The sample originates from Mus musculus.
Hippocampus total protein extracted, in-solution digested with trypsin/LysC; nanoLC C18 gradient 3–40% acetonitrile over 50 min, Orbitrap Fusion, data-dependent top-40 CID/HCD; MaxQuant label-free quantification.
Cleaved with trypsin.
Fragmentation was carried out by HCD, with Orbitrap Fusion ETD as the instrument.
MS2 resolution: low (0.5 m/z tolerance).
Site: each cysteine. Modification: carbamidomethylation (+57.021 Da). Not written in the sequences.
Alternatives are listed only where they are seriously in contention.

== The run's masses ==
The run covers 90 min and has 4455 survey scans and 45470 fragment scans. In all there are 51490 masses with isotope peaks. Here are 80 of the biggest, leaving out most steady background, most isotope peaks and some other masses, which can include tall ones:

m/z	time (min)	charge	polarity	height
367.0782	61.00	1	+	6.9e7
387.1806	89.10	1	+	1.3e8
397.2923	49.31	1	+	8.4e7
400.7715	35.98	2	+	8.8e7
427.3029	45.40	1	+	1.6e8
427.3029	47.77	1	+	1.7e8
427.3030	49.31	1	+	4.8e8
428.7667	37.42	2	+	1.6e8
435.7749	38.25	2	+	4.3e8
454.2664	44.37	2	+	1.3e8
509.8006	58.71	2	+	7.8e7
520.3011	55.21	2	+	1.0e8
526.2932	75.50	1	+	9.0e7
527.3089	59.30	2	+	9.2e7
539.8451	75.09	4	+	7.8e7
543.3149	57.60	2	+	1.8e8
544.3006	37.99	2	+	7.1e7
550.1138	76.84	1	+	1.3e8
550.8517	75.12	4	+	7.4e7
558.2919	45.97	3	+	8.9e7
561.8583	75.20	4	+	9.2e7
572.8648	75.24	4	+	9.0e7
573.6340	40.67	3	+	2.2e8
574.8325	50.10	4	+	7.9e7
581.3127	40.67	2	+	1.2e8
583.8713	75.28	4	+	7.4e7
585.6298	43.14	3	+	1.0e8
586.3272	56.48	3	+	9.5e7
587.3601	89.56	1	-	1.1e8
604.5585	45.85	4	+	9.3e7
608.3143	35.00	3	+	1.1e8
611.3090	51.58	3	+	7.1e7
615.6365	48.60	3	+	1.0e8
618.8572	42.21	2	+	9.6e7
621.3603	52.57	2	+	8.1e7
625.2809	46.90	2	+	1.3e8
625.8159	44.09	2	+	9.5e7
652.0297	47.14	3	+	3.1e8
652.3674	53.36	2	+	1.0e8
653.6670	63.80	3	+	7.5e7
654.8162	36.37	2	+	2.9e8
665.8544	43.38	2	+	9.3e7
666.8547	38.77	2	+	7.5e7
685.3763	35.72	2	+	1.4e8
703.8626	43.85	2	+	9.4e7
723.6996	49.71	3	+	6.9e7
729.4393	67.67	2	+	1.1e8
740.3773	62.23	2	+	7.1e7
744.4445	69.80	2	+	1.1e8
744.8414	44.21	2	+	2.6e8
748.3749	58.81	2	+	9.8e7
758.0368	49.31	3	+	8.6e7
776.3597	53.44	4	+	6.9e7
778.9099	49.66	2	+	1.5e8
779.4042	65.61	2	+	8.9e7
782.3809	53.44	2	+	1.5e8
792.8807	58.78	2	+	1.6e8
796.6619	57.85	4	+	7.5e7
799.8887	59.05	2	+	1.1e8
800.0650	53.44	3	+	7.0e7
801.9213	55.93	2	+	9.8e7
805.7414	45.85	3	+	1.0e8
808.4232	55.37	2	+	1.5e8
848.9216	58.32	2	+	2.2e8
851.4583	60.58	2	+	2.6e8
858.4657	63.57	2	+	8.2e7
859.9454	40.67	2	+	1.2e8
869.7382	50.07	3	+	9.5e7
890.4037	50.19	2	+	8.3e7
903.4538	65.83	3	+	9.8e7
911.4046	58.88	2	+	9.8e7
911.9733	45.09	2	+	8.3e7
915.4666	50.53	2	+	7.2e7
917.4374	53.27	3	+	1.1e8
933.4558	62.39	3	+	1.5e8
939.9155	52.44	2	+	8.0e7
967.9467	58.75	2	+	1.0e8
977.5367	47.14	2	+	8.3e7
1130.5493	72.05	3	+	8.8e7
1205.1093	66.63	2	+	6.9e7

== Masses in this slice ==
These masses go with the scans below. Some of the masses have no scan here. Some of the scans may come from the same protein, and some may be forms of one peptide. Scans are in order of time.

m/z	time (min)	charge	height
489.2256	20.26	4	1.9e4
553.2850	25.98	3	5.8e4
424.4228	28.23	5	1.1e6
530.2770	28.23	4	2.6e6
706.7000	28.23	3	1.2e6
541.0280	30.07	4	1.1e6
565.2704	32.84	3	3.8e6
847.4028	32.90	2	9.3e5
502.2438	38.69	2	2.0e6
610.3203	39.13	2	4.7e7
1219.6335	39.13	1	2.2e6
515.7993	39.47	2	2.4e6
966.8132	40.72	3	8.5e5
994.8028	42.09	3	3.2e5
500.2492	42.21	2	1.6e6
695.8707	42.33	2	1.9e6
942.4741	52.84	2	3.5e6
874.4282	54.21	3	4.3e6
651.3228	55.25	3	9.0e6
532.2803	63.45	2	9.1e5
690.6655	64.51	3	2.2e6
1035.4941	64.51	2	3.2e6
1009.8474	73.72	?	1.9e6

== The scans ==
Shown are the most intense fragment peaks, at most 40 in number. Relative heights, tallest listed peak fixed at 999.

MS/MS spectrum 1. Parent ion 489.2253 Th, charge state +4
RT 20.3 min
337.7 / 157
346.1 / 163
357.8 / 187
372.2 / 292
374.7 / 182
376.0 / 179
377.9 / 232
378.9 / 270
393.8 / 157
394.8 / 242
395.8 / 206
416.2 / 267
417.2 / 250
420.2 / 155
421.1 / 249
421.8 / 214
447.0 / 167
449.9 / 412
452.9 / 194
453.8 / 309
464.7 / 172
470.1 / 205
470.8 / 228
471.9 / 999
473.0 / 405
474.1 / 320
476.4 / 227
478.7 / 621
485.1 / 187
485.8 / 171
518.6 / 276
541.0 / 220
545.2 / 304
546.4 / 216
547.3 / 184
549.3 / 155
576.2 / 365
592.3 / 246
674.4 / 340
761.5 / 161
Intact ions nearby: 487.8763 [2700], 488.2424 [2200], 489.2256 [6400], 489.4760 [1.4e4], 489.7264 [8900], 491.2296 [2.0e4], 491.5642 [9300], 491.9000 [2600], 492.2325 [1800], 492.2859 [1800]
Potential peptides:
1) [Carbamyl]-HHEDEIDHHSKEIER (fair)
Protein: ATPase inhibitor, mitochondrial (Atp5if1, O35143), if the peptide is right
Annotation:
449.9  y(7)++
485.1  prec-H2O++++
518.6  y(8)++
576.2  y(9)++
674.4  y(5)+
761.5  y(6)+

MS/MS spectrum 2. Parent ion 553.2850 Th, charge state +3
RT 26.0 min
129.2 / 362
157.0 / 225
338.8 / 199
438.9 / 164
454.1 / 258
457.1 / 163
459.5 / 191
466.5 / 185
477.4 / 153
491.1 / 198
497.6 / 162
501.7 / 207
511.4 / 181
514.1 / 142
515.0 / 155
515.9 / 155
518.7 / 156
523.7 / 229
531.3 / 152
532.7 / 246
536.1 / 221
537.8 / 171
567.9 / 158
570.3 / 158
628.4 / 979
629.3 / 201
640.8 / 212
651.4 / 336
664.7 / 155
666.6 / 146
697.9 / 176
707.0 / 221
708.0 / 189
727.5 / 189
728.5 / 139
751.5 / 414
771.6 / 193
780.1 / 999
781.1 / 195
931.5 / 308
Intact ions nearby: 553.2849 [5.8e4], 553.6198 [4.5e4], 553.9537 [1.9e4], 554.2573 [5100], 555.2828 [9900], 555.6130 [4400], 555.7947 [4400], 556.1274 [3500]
Potential peptides:
1) VGSLDNAHHVPGGGNVK (firm)
Protein: Microtubule-associated protein 2 (Map2, P20357)
Annotation:
129.2  a(2)+ or y(1)-H2O+
157.0  b(2)+
466.5  b(9)++
501.7  y(10)++ or y(15)+++
515.9  b(10)++
531.3  y(6)+
628.4  y(7)+
629.3  y(7)+ 13C
640.8  b(14)-H2O++
651.4  y(13)++
697.9  b(15)-H2O++
707.0  b(15)++
727.5  y(8)+
751.5  y(15)++
780.1  y(16)++
931.5  b(9)+

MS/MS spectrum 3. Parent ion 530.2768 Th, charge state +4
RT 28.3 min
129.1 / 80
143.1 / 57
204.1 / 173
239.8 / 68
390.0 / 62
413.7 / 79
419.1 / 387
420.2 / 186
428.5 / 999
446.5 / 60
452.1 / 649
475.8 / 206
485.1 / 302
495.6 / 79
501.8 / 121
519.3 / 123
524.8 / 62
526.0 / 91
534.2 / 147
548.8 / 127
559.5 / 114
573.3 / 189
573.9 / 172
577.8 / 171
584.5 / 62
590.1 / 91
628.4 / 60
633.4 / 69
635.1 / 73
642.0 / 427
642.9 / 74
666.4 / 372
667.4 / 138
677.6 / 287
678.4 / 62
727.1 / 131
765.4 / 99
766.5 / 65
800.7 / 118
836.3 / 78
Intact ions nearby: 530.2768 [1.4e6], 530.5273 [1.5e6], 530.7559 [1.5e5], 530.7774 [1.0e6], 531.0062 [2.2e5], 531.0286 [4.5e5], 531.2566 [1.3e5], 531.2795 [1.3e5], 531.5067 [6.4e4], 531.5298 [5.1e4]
Potential peptides:
1) DRPHEGTRPVHAVFVSEGK (firm)
Protein: Coronin-1A (Coro1a, O89053)
Annotation:
129.1  y(1)-H2O+
204.1  y(2)+
419.1  y(8)++
420.2  y(4)+
428.5  b(11)+++
452.1  b(12)+++
485.1  b(13)+++
519.3  y(5)+
526.0  prec-H2O++++
534.2  b(14)+++
573.3  b(10)++
642.0  b(11)++
666.4  y(6)+
667.4  y(6)+ 13C
677.6  b(12)++
727.1  b(13)++
765.4  y(7)+
800.7  b(14)++
836.3  y(8)+

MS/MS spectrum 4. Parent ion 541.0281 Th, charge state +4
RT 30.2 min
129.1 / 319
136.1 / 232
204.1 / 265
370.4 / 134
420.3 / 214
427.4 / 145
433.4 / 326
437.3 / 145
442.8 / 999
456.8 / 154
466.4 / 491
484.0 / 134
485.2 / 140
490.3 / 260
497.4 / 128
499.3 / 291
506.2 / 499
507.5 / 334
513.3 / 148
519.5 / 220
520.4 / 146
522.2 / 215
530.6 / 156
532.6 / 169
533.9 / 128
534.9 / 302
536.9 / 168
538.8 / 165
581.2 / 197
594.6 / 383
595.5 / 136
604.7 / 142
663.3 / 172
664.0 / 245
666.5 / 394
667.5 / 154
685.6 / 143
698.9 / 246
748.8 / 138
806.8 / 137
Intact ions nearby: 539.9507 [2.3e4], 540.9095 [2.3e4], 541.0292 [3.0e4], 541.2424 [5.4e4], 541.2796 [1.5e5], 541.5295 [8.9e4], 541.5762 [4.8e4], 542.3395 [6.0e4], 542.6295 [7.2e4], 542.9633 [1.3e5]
Potential peptides: unidentified

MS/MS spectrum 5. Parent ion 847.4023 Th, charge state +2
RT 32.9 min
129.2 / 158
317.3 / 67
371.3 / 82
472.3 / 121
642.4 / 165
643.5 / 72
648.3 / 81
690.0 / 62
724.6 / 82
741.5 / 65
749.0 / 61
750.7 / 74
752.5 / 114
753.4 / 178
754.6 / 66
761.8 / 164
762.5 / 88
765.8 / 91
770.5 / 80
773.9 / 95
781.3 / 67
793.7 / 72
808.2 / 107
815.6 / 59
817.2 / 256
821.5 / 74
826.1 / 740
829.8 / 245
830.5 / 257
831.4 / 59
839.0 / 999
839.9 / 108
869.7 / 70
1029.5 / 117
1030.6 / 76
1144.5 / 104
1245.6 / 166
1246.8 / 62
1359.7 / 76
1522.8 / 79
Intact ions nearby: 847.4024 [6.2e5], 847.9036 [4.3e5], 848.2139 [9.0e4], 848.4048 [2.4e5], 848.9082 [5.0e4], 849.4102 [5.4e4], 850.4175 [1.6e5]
Potential peptides:
1) [Carbamyl]-KYNTDCVQGLTHSK (good)
Protein: Sodium/potassium-transporting ATPase subunit alpha-3 (Atp1a3, Q6PIC6)
Annotation:
129.2  y(1)-H2O+
317.3  b(2)-H2O+
371.3  y(3)+
472.3  y(4)+
642.4  y(6)+
643.5  y(6)+ 13C
648.3  b(5)-NH3+
753.4  y(7)-NH3+
761.8  y(13)++
770.5  y(7)+
869.7  y(8)+
1029.5  y(9)+
1030.6  y(9)+ 13C
1144.5  y(10)+
1245.6  y(11)+
1246.8  y(11)+ 13C
1359.7  y(12)+
1522.8  y(13)+

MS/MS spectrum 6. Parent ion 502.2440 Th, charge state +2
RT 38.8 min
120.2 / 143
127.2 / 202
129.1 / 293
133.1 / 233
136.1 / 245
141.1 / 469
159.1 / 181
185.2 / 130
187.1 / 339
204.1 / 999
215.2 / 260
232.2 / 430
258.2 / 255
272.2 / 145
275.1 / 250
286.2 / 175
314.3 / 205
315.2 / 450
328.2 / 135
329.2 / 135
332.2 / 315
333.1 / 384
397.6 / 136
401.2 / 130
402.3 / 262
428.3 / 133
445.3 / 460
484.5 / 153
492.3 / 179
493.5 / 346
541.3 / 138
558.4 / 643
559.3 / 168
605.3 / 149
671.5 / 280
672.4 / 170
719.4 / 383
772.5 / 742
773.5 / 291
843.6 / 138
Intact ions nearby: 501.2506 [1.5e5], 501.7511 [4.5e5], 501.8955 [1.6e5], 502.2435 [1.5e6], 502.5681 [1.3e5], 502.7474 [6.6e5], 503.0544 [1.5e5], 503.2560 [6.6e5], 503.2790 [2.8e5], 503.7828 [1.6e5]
Potential peptides:
1) [Carbamyl]-LDGTEVNGR (tentative)
Protein: Serine/arginine-rich splicing factor 4 (Srsf4, Q8VE97), if the peptide is right
Annotation:
129.1  a(1)+
215.2  y(2)-NH3+
232.2  y(2)+
272.2  b(2)+
328.2  y(3)-H2O+
329.2  b(3)+
428.3  y(4)-NH3+
445.3  y(4)+
493.5  prec-H2O++
541.3  b(5)-H2O+
772.5  b(7)+
773.5  b(7)+ 13C

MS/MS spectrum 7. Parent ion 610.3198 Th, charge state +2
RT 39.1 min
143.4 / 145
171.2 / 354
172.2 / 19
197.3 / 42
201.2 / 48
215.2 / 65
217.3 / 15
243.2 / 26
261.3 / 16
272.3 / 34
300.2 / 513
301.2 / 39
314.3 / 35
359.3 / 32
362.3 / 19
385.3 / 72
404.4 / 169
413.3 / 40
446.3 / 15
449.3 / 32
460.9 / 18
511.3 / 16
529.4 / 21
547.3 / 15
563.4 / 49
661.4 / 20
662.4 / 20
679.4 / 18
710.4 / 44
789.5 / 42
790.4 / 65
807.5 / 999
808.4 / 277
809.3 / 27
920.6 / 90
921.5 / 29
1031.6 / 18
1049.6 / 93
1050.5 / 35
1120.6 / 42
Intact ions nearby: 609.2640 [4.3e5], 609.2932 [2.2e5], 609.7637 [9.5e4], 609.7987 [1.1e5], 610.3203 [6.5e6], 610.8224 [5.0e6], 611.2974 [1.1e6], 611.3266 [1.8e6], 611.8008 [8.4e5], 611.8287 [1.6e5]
Potential peptides:
1) VAEIPFNSTNK (firm)
Protein: Sodium/potassium-transporting ATPase subunit alpha-3 (Atp1a3, Q6PIC6) (or a close relative)
Annotation:
143.4  a(2)+
171.2  b(2)+
243.2  y(2)-H2O+
261.3  y(2)+
272.3  a(3)+
300.2  b(3)+
362.3  y(3)+
385.3  a(4)+
404.4  y(7)++
413.3  b(4)+
449.3  y(4)+
563.4  y(5)+
710.4  y(6)+
789.5  y(7)-H2O+
790.4  y(7)-NH3+
807.5  y(7)+
808.4  y(7)+ 13C
920.6  y(8)+
921.5  y(8)+ 13C
1031.6  y(9)-H2O+
1049.6  y(9)+
1050.5  y(9)+ 13C
1120.6  y(10)+

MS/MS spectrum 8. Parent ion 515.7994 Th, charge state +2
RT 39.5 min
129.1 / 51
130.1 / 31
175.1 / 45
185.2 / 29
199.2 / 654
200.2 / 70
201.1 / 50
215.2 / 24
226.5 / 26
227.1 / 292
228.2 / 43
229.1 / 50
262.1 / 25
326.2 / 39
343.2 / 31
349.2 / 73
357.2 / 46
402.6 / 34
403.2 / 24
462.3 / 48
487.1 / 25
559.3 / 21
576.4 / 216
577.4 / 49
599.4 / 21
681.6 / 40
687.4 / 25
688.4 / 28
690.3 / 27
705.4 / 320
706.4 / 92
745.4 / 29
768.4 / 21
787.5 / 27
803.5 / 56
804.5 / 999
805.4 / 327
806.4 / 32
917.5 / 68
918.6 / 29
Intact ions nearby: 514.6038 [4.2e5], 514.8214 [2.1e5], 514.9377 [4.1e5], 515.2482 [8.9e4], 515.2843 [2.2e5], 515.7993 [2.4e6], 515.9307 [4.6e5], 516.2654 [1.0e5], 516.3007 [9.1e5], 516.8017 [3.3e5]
Potential peptides:
1) LIVENLSSR (firm)
Protein: Serine/arginine-rich splicing factor 4 (Srsf4, Q8VE97) (or a close relative)
Annotation:
175.1  y(1)+
199.2  a(2)+
227.1  b(2)+
262.1  y(2)+
326.2  b(3)+
349.2  y(3)+
462.3  y(4)+
559.3  y(5)-NH3+
576.4  y(5)+
577.4  y(5)+ 13C
687.4  y(6)-H2O+
688.4  y(6)-NH3+
705.4  y(6)+
706.4  y(6)+ 13C
787.5  y(7)-NH3+
804.5  y(7)+
805.4  y(7)+ 13C
917.5  y(8)+
918.6  y(8)+ 13C

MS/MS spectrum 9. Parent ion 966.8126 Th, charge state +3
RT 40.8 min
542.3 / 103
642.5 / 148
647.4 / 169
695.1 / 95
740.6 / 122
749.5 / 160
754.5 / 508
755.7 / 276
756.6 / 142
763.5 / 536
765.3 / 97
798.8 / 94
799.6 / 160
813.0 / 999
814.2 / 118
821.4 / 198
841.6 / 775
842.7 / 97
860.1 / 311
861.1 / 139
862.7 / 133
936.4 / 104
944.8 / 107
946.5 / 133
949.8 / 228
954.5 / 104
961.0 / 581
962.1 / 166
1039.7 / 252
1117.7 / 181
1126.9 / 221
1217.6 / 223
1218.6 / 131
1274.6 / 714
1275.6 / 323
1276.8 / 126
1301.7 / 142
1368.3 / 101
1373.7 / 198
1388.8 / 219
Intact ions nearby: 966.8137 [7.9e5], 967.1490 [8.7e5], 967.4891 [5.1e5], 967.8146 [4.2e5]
Potential peptides:
1) RLTEAPSCSVSISHVGPIADSSPAASSSK (good)
Protein: PHD finger protein 24 (Phf24, Q80TL4)
Annotation:
542.3  b(15)+++ or b(10)-H2O++
647.4  y(7)+
695.1  b(13)++
754.5  b(14)-H2O++
763.5  b(14)++
799.6  y(17)++
813.0  b(15)++
821.4  y(9)+
841.6  b(16)++
860.1  b(26)+++
936.4  y(10)+
946.5  b(18)++
961.0  prec-H2O+++
1039.7  b(20)++
1117.7  b(22)-H2O++
1126.9  b(22)++
1217.6  y(13)+
1218.6  y(13)+ 13C
1274.6  y(14)+
1275.6  y(14)+ 13C
1301.7  b(12)+
1373.7  y(15)+
1388.8  b(13)+

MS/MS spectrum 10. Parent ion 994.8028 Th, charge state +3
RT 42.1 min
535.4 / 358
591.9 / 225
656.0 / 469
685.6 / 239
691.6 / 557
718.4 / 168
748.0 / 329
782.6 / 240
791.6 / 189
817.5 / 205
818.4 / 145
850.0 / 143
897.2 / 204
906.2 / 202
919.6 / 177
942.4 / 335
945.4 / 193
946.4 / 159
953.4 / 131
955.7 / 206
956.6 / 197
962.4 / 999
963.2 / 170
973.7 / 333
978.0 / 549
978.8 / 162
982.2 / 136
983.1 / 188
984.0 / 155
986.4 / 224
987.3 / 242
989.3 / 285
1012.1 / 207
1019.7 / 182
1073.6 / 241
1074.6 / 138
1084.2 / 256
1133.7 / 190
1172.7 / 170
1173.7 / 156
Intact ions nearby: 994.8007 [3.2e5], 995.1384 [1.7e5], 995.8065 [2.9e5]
Potential peptides:
1) RHCAYEHDIQALSTQVQQVQDDGQR (good)
Protein: Spectrin beta chain (Sptbn2, Q68FG2)
Annotation:
535.4  b(8)++
591.9  b(9)++
656.0  b(10)++
691.6  b(11)++
718.4  y(6)+
748.0  b(12)++
782.6  b(13)-H2O++
791.6  b(13)++
817.5  y(7)+ or b(6)+
897.2  b(15)-H2O++ or y(23)+++
906.2  b(15)++
945.4  y(8)+
955.7  b(16)++
1019.7  b(17)++
1073.6  y(9)+
1074.6  y(9)+ 13C
1172.7  y(10)+
1173.7  y(10)+ 13C

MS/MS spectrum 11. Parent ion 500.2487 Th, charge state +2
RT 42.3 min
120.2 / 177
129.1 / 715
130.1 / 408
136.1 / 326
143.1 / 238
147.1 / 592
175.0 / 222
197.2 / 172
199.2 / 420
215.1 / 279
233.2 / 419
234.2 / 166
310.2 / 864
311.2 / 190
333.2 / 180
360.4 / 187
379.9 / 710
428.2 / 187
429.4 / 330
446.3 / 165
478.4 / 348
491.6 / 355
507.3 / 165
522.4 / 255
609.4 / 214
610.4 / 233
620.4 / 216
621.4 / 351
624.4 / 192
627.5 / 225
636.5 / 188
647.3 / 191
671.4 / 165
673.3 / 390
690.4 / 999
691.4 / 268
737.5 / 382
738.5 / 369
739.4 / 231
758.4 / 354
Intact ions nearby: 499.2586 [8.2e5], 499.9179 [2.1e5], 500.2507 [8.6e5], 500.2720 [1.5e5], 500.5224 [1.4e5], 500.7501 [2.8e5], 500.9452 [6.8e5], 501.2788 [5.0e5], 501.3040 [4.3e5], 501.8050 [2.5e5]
Potential peptides:
1) [Carbamyl]-RLDFDYK (fair)
Protein: Endophilin-A1 (Sh3gl2, Q62420) (or a close relative), if the peptide is right
Annotation:
120.2  imm(F)
129.1  y(1)-H2O+
136.1  imm(Y)
147.1  y(1)+
310.2  y(2)+
428.2  b(3)+
491.6  prec-H2O++
690.4  b(5)+
691.4  b(5)+ 13C

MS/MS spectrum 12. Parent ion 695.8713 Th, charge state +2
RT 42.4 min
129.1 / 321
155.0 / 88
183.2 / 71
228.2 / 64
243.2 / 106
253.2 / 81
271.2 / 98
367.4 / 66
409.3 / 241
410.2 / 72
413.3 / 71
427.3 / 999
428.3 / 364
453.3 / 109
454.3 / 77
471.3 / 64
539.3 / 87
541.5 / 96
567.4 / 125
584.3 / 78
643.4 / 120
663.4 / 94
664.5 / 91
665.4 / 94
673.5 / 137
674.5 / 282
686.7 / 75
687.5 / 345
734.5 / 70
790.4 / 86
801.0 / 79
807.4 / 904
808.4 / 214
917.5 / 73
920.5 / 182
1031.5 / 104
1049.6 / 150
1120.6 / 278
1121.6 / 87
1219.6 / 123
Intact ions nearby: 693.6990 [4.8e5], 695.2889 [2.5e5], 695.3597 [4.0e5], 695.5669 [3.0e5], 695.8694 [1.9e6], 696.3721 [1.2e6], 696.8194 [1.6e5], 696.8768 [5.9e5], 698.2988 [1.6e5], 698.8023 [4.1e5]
Potential peptides:
1) [Carbamyl]-KVAEIPFNSTNK (tentative)
Protein: Sodium/potassium-transporting ATPase subunit alpha-3 (Atp1a3, Q6PIC6) (or a close relative), if the peptide is right
Annotation:
129.1  y(1)-H2O+
243.2  y(2)-H2O+ or a(2)+
253.2  b(2)-H2O+
271.2  b(2)+
453.3  b(4)-H2O+
471.3  b(4)+
567.4  b(5)-NH3+
584.3  b(5)+
663.4  b(6)-H2O+
790.4  y(7)-NH3+
807.4  y(7)+
808.4  y(7)+ 13C
920.5  y(8)+
1031.5  y(9)-H2O+
1049.6  y(9)+
1120.6  y(10)+
1121.6  y(10)+ 13C
1219.6  y(11)+

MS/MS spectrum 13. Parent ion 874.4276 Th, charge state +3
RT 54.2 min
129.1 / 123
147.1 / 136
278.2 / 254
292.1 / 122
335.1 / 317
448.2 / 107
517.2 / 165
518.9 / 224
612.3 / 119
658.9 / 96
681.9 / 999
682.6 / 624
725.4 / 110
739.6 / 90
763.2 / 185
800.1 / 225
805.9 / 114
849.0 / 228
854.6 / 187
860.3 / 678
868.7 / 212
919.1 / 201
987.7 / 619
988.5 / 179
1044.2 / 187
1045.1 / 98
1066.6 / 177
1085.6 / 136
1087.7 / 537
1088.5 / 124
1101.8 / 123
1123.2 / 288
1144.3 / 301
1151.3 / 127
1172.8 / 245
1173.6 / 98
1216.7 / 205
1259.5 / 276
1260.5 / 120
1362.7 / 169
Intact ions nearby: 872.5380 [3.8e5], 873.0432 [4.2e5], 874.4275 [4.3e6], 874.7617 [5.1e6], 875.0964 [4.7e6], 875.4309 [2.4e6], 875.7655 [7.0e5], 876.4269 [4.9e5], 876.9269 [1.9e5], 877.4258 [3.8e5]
Potential peptides:
1) [Carbamyl]-YQLSIHETEDPNDNRYLLVMK (fair)
Protein: Sodium/potassium-transporting ATPase subunit alpha-3 (Atp1a3, Q6PIC6), if the peptide is right
Annotation:
129.1  y(1)-H2O+
147.1  y(1)+
278.2  y(2)+
335.1  b(2)+
448.2  b(3)+
517.2  b(4)-H2O+
518.9  y(8)++
658.9  y(16)+++
681.9  y(11)++
725.4  y(18)+++
739.6  y(12)++
763.2  y(19)+++
805.9  y(20)+++
854.6  y(14)++
868.7  prec-H2O+++
919.1  y(15)++
987.7  y(16)++
1044.2  y(17)++
1066.6  b(17)++
1087.7  y(18)++
1123.2  b(18)++
1144.3  y(19)++
1172.8  b(19)++
1259.5  b(10)+
1260.5  b(10)+ 13C
1362.7  y(11)+

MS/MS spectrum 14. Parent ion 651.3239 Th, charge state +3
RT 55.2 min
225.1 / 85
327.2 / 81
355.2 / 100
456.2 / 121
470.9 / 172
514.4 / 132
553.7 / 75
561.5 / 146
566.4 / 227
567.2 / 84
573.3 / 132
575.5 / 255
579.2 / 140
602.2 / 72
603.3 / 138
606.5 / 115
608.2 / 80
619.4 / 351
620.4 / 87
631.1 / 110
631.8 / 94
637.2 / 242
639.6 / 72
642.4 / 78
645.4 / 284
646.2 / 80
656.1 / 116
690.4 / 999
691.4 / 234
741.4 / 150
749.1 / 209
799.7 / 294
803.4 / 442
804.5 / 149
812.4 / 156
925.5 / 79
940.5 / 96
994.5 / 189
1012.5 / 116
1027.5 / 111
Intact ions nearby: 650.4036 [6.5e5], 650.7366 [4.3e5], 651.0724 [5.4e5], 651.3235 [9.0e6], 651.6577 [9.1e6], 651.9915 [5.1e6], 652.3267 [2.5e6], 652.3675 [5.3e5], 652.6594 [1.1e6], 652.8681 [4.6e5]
Potential peptides:
1) [Carbamyl]-SSHTWVALSHIAGLCNR (good)
Protein: Sodium/potassium-transporting ATPase subunit alpha-3 (Atp1a3, Q6PIC6)
Annotation:
225.1  y(3)++
327.2  a(3)+
355.2  b(3)+
456.2  b(4)+
470.9  y(8)++
514.4  y(9)++
566.4  b(10)-H2O++
575.5  b(10)++
579.2  y(15)+++
606.5  y(11)++
608.2  y(16)+++
619.4  y(5)+
620.4  y(5)+ 13C
631.8  b(11)++
642.4  b(5)+
645.4  prec-H2O+++
656.1  y(12)++
690.4  y(6)+
691.4  y(6)+ 13C
741.4  b(6)+
749.1  y(13)++
799.7  y(14)++
803.4  y(7)+
804.5  y(7)+ 13C
812.4  b(7)+
925.5  b(8)+
940.5  y(8)+
994.5  b(9)-H2O+
1012.5  b(9)+
1027.5  y(9)+

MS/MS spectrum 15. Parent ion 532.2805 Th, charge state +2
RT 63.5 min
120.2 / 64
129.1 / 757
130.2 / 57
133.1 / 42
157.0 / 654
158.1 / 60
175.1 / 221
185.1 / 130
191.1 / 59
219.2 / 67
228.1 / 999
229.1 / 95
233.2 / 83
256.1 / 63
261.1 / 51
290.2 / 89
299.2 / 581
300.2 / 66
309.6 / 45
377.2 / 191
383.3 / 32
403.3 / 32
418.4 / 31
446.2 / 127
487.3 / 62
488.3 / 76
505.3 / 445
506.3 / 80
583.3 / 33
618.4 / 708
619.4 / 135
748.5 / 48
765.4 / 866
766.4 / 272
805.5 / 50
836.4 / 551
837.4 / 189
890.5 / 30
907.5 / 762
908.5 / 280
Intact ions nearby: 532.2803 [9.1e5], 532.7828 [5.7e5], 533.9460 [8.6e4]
Potential peptides:
1) [Carbamyl]-IAAFLQSDR (good)
Protein: Glutathione S-transferase Mu 5 (Gstm5, P48774)
Annotation:
120.2  imm(F)
129.1  a(1)+
157.0  b(1)+
175.1  y(1)+
228.1  b(2)+
290.2  y(2)+
299.2  b(3)+
309.6  y(5)++
377.2  y(3)+
383.3  y(6)++
446.2  b(4)+
487.3  y(4)-H2O+
488.3  y(4)-NH3+
505.3  y(4)+
506.3  y(4)+ 13C
618.4  y(5)+
619.4  y(5)+ 13C
748.5  y(6)-NH3+
765.4  y(6)+
766.4  y(6)+ 13C
836.4  y(7)+
837.4  y(7)+ 13C
890.5  y(8)-NH3+
907.5  y(8)+
908.5  y(8)+ 13C

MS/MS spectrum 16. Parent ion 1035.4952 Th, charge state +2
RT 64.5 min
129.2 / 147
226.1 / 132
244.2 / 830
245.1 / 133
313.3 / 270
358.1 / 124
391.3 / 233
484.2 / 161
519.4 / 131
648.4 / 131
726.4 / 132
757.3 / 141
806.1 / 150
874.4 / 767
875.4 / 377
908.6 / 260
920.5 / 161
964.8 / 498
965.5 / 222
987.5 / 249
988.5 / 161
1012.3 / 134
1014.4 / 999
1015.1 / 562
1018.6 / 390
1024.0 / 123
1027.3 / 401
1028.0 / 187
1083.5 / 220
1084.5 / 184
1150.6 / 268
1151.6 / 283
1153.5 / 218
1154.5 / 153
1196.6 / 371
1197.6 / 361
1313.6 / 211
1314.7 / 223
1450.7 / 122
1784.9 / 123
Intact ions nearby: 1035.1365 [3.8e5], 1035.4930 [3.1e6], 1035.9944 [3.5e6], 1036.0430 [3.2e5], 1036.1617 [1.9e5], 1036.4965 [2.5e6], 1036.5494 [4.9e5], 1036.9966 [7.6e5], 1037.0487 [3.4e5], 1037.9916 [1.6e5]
Potential peptides:
1) [Carbamyl]-VLGFCHYYLPEEQFPK (good)
Protein: Sodium/potassium-transporting ATPase subunit alpha-3 (Atp1a3, Q6PIC6)
Annotation:
129.2  y(1)-H2O+
226.1  y(2)-H2O+
244.2  y(2)+
313.3  b(3)+
391.3  y(3)+
519.4  y(4)+
648.4  y(5)+
757.3  b(6)+
806.1  y(12)++
874.4  y(7)+
875.4  y(7)+ 13C
920.5  b(7)+
964.8  y(15)++
987.5  y(8)+
988.5  y(8)+ 13C
1027.3  prec-NH3++
1083.5  b(8)+
1084.5  b(8)+ 13C
1150.6  y(9)+
1196.6  b(9)+
1313.6  y(10)+
1450.7  y(11)+

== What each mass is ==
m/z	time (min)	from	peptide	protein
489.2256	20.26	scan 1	[Carbamyl]-HHEDEIDHHSKEIER (uncertain)	Atp5if1, if the peptide is right
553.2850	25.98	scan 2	VGSLDNAHHVPGGGNVK	Map2
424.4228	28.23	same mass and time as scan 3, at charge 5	DRPHEGTRPVHAVFVSEGK	Coro1a
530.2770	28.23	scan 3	DRPHEGTRPVHAVFVSEGK	Coro1a
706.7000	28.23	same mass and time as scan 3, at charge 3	DRPHEGTRPVHAVFVSEGK	Coro1a
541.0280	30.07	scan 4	unknown	-
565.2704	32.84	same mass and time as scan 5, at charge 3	[Carbamyl]-KYNTDCVQGLTHSK	Atp1a3
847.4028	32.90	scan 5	[Carbamyl]-KYNTDCVQGLTHSK	Atp1a3
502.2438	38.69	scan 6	[Carbamyl]-LDGTEVNGR (uncertain)	Srsf4, if the peptide is right
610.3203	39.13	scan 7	VAEIPFNSTNK	Atp1a3 (or a close relative)
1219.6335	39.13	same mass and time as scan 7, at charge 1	VAEIPFNSTNK	Atp1a3 (or a close relative)
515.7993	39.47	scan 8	LIVENLSSR	Srsf4 (or a close relative)
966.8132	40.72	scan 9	RLTEAPSCSVSISHVGPIADSSPAASSSK	Phf24
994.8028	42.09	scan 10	RHCAYEHDIQALSTQVQQVQDDGQR	Sptbn2
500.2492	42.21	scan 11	[Carbamyl]-RLDFDYK (uncertain)	Sh3gl2 (or a close relative), if the peptide is right
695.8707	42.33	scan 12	[Carbamyl]-KVAEIPFNSTNK (only a guess)	Atp1a3 (or a close relative), if the peptide is right
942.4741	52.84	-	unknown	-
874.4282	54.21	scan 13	[Carbamyl]-YQLSIHETEDPNDNRYLLVMK (uncertain)	Atp1a3, if the peptide is right
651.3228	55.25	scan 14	[Carbamyl]-SSHTWVALSHIAGLCNR	Atp1a3
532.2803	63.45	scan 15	[Carbamyl]-IAAFLQSDR	Gstm5
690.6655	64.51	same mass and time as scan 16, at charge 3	[Carbamyl]-VLGFCHYYLPEEQFPK	Atp1a3
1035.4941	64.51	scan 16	[Carbamyl]-VLGFCHYYLPEEQFPK	Atp1a3
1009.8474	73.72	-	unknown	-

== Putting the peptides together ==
- Scans 5, 7, 14 and 16: 4 peptides of Sodium/potassium-transporting ATPase subunit alpha-3 (Atp1a3, Q6PIC6). These scans cover residues 44-57, 404-420, 467-477 and 542-557 of its 1013 residues. 1 of the peptides could also come from a close relative. Scans 12 and 13 may belong here too.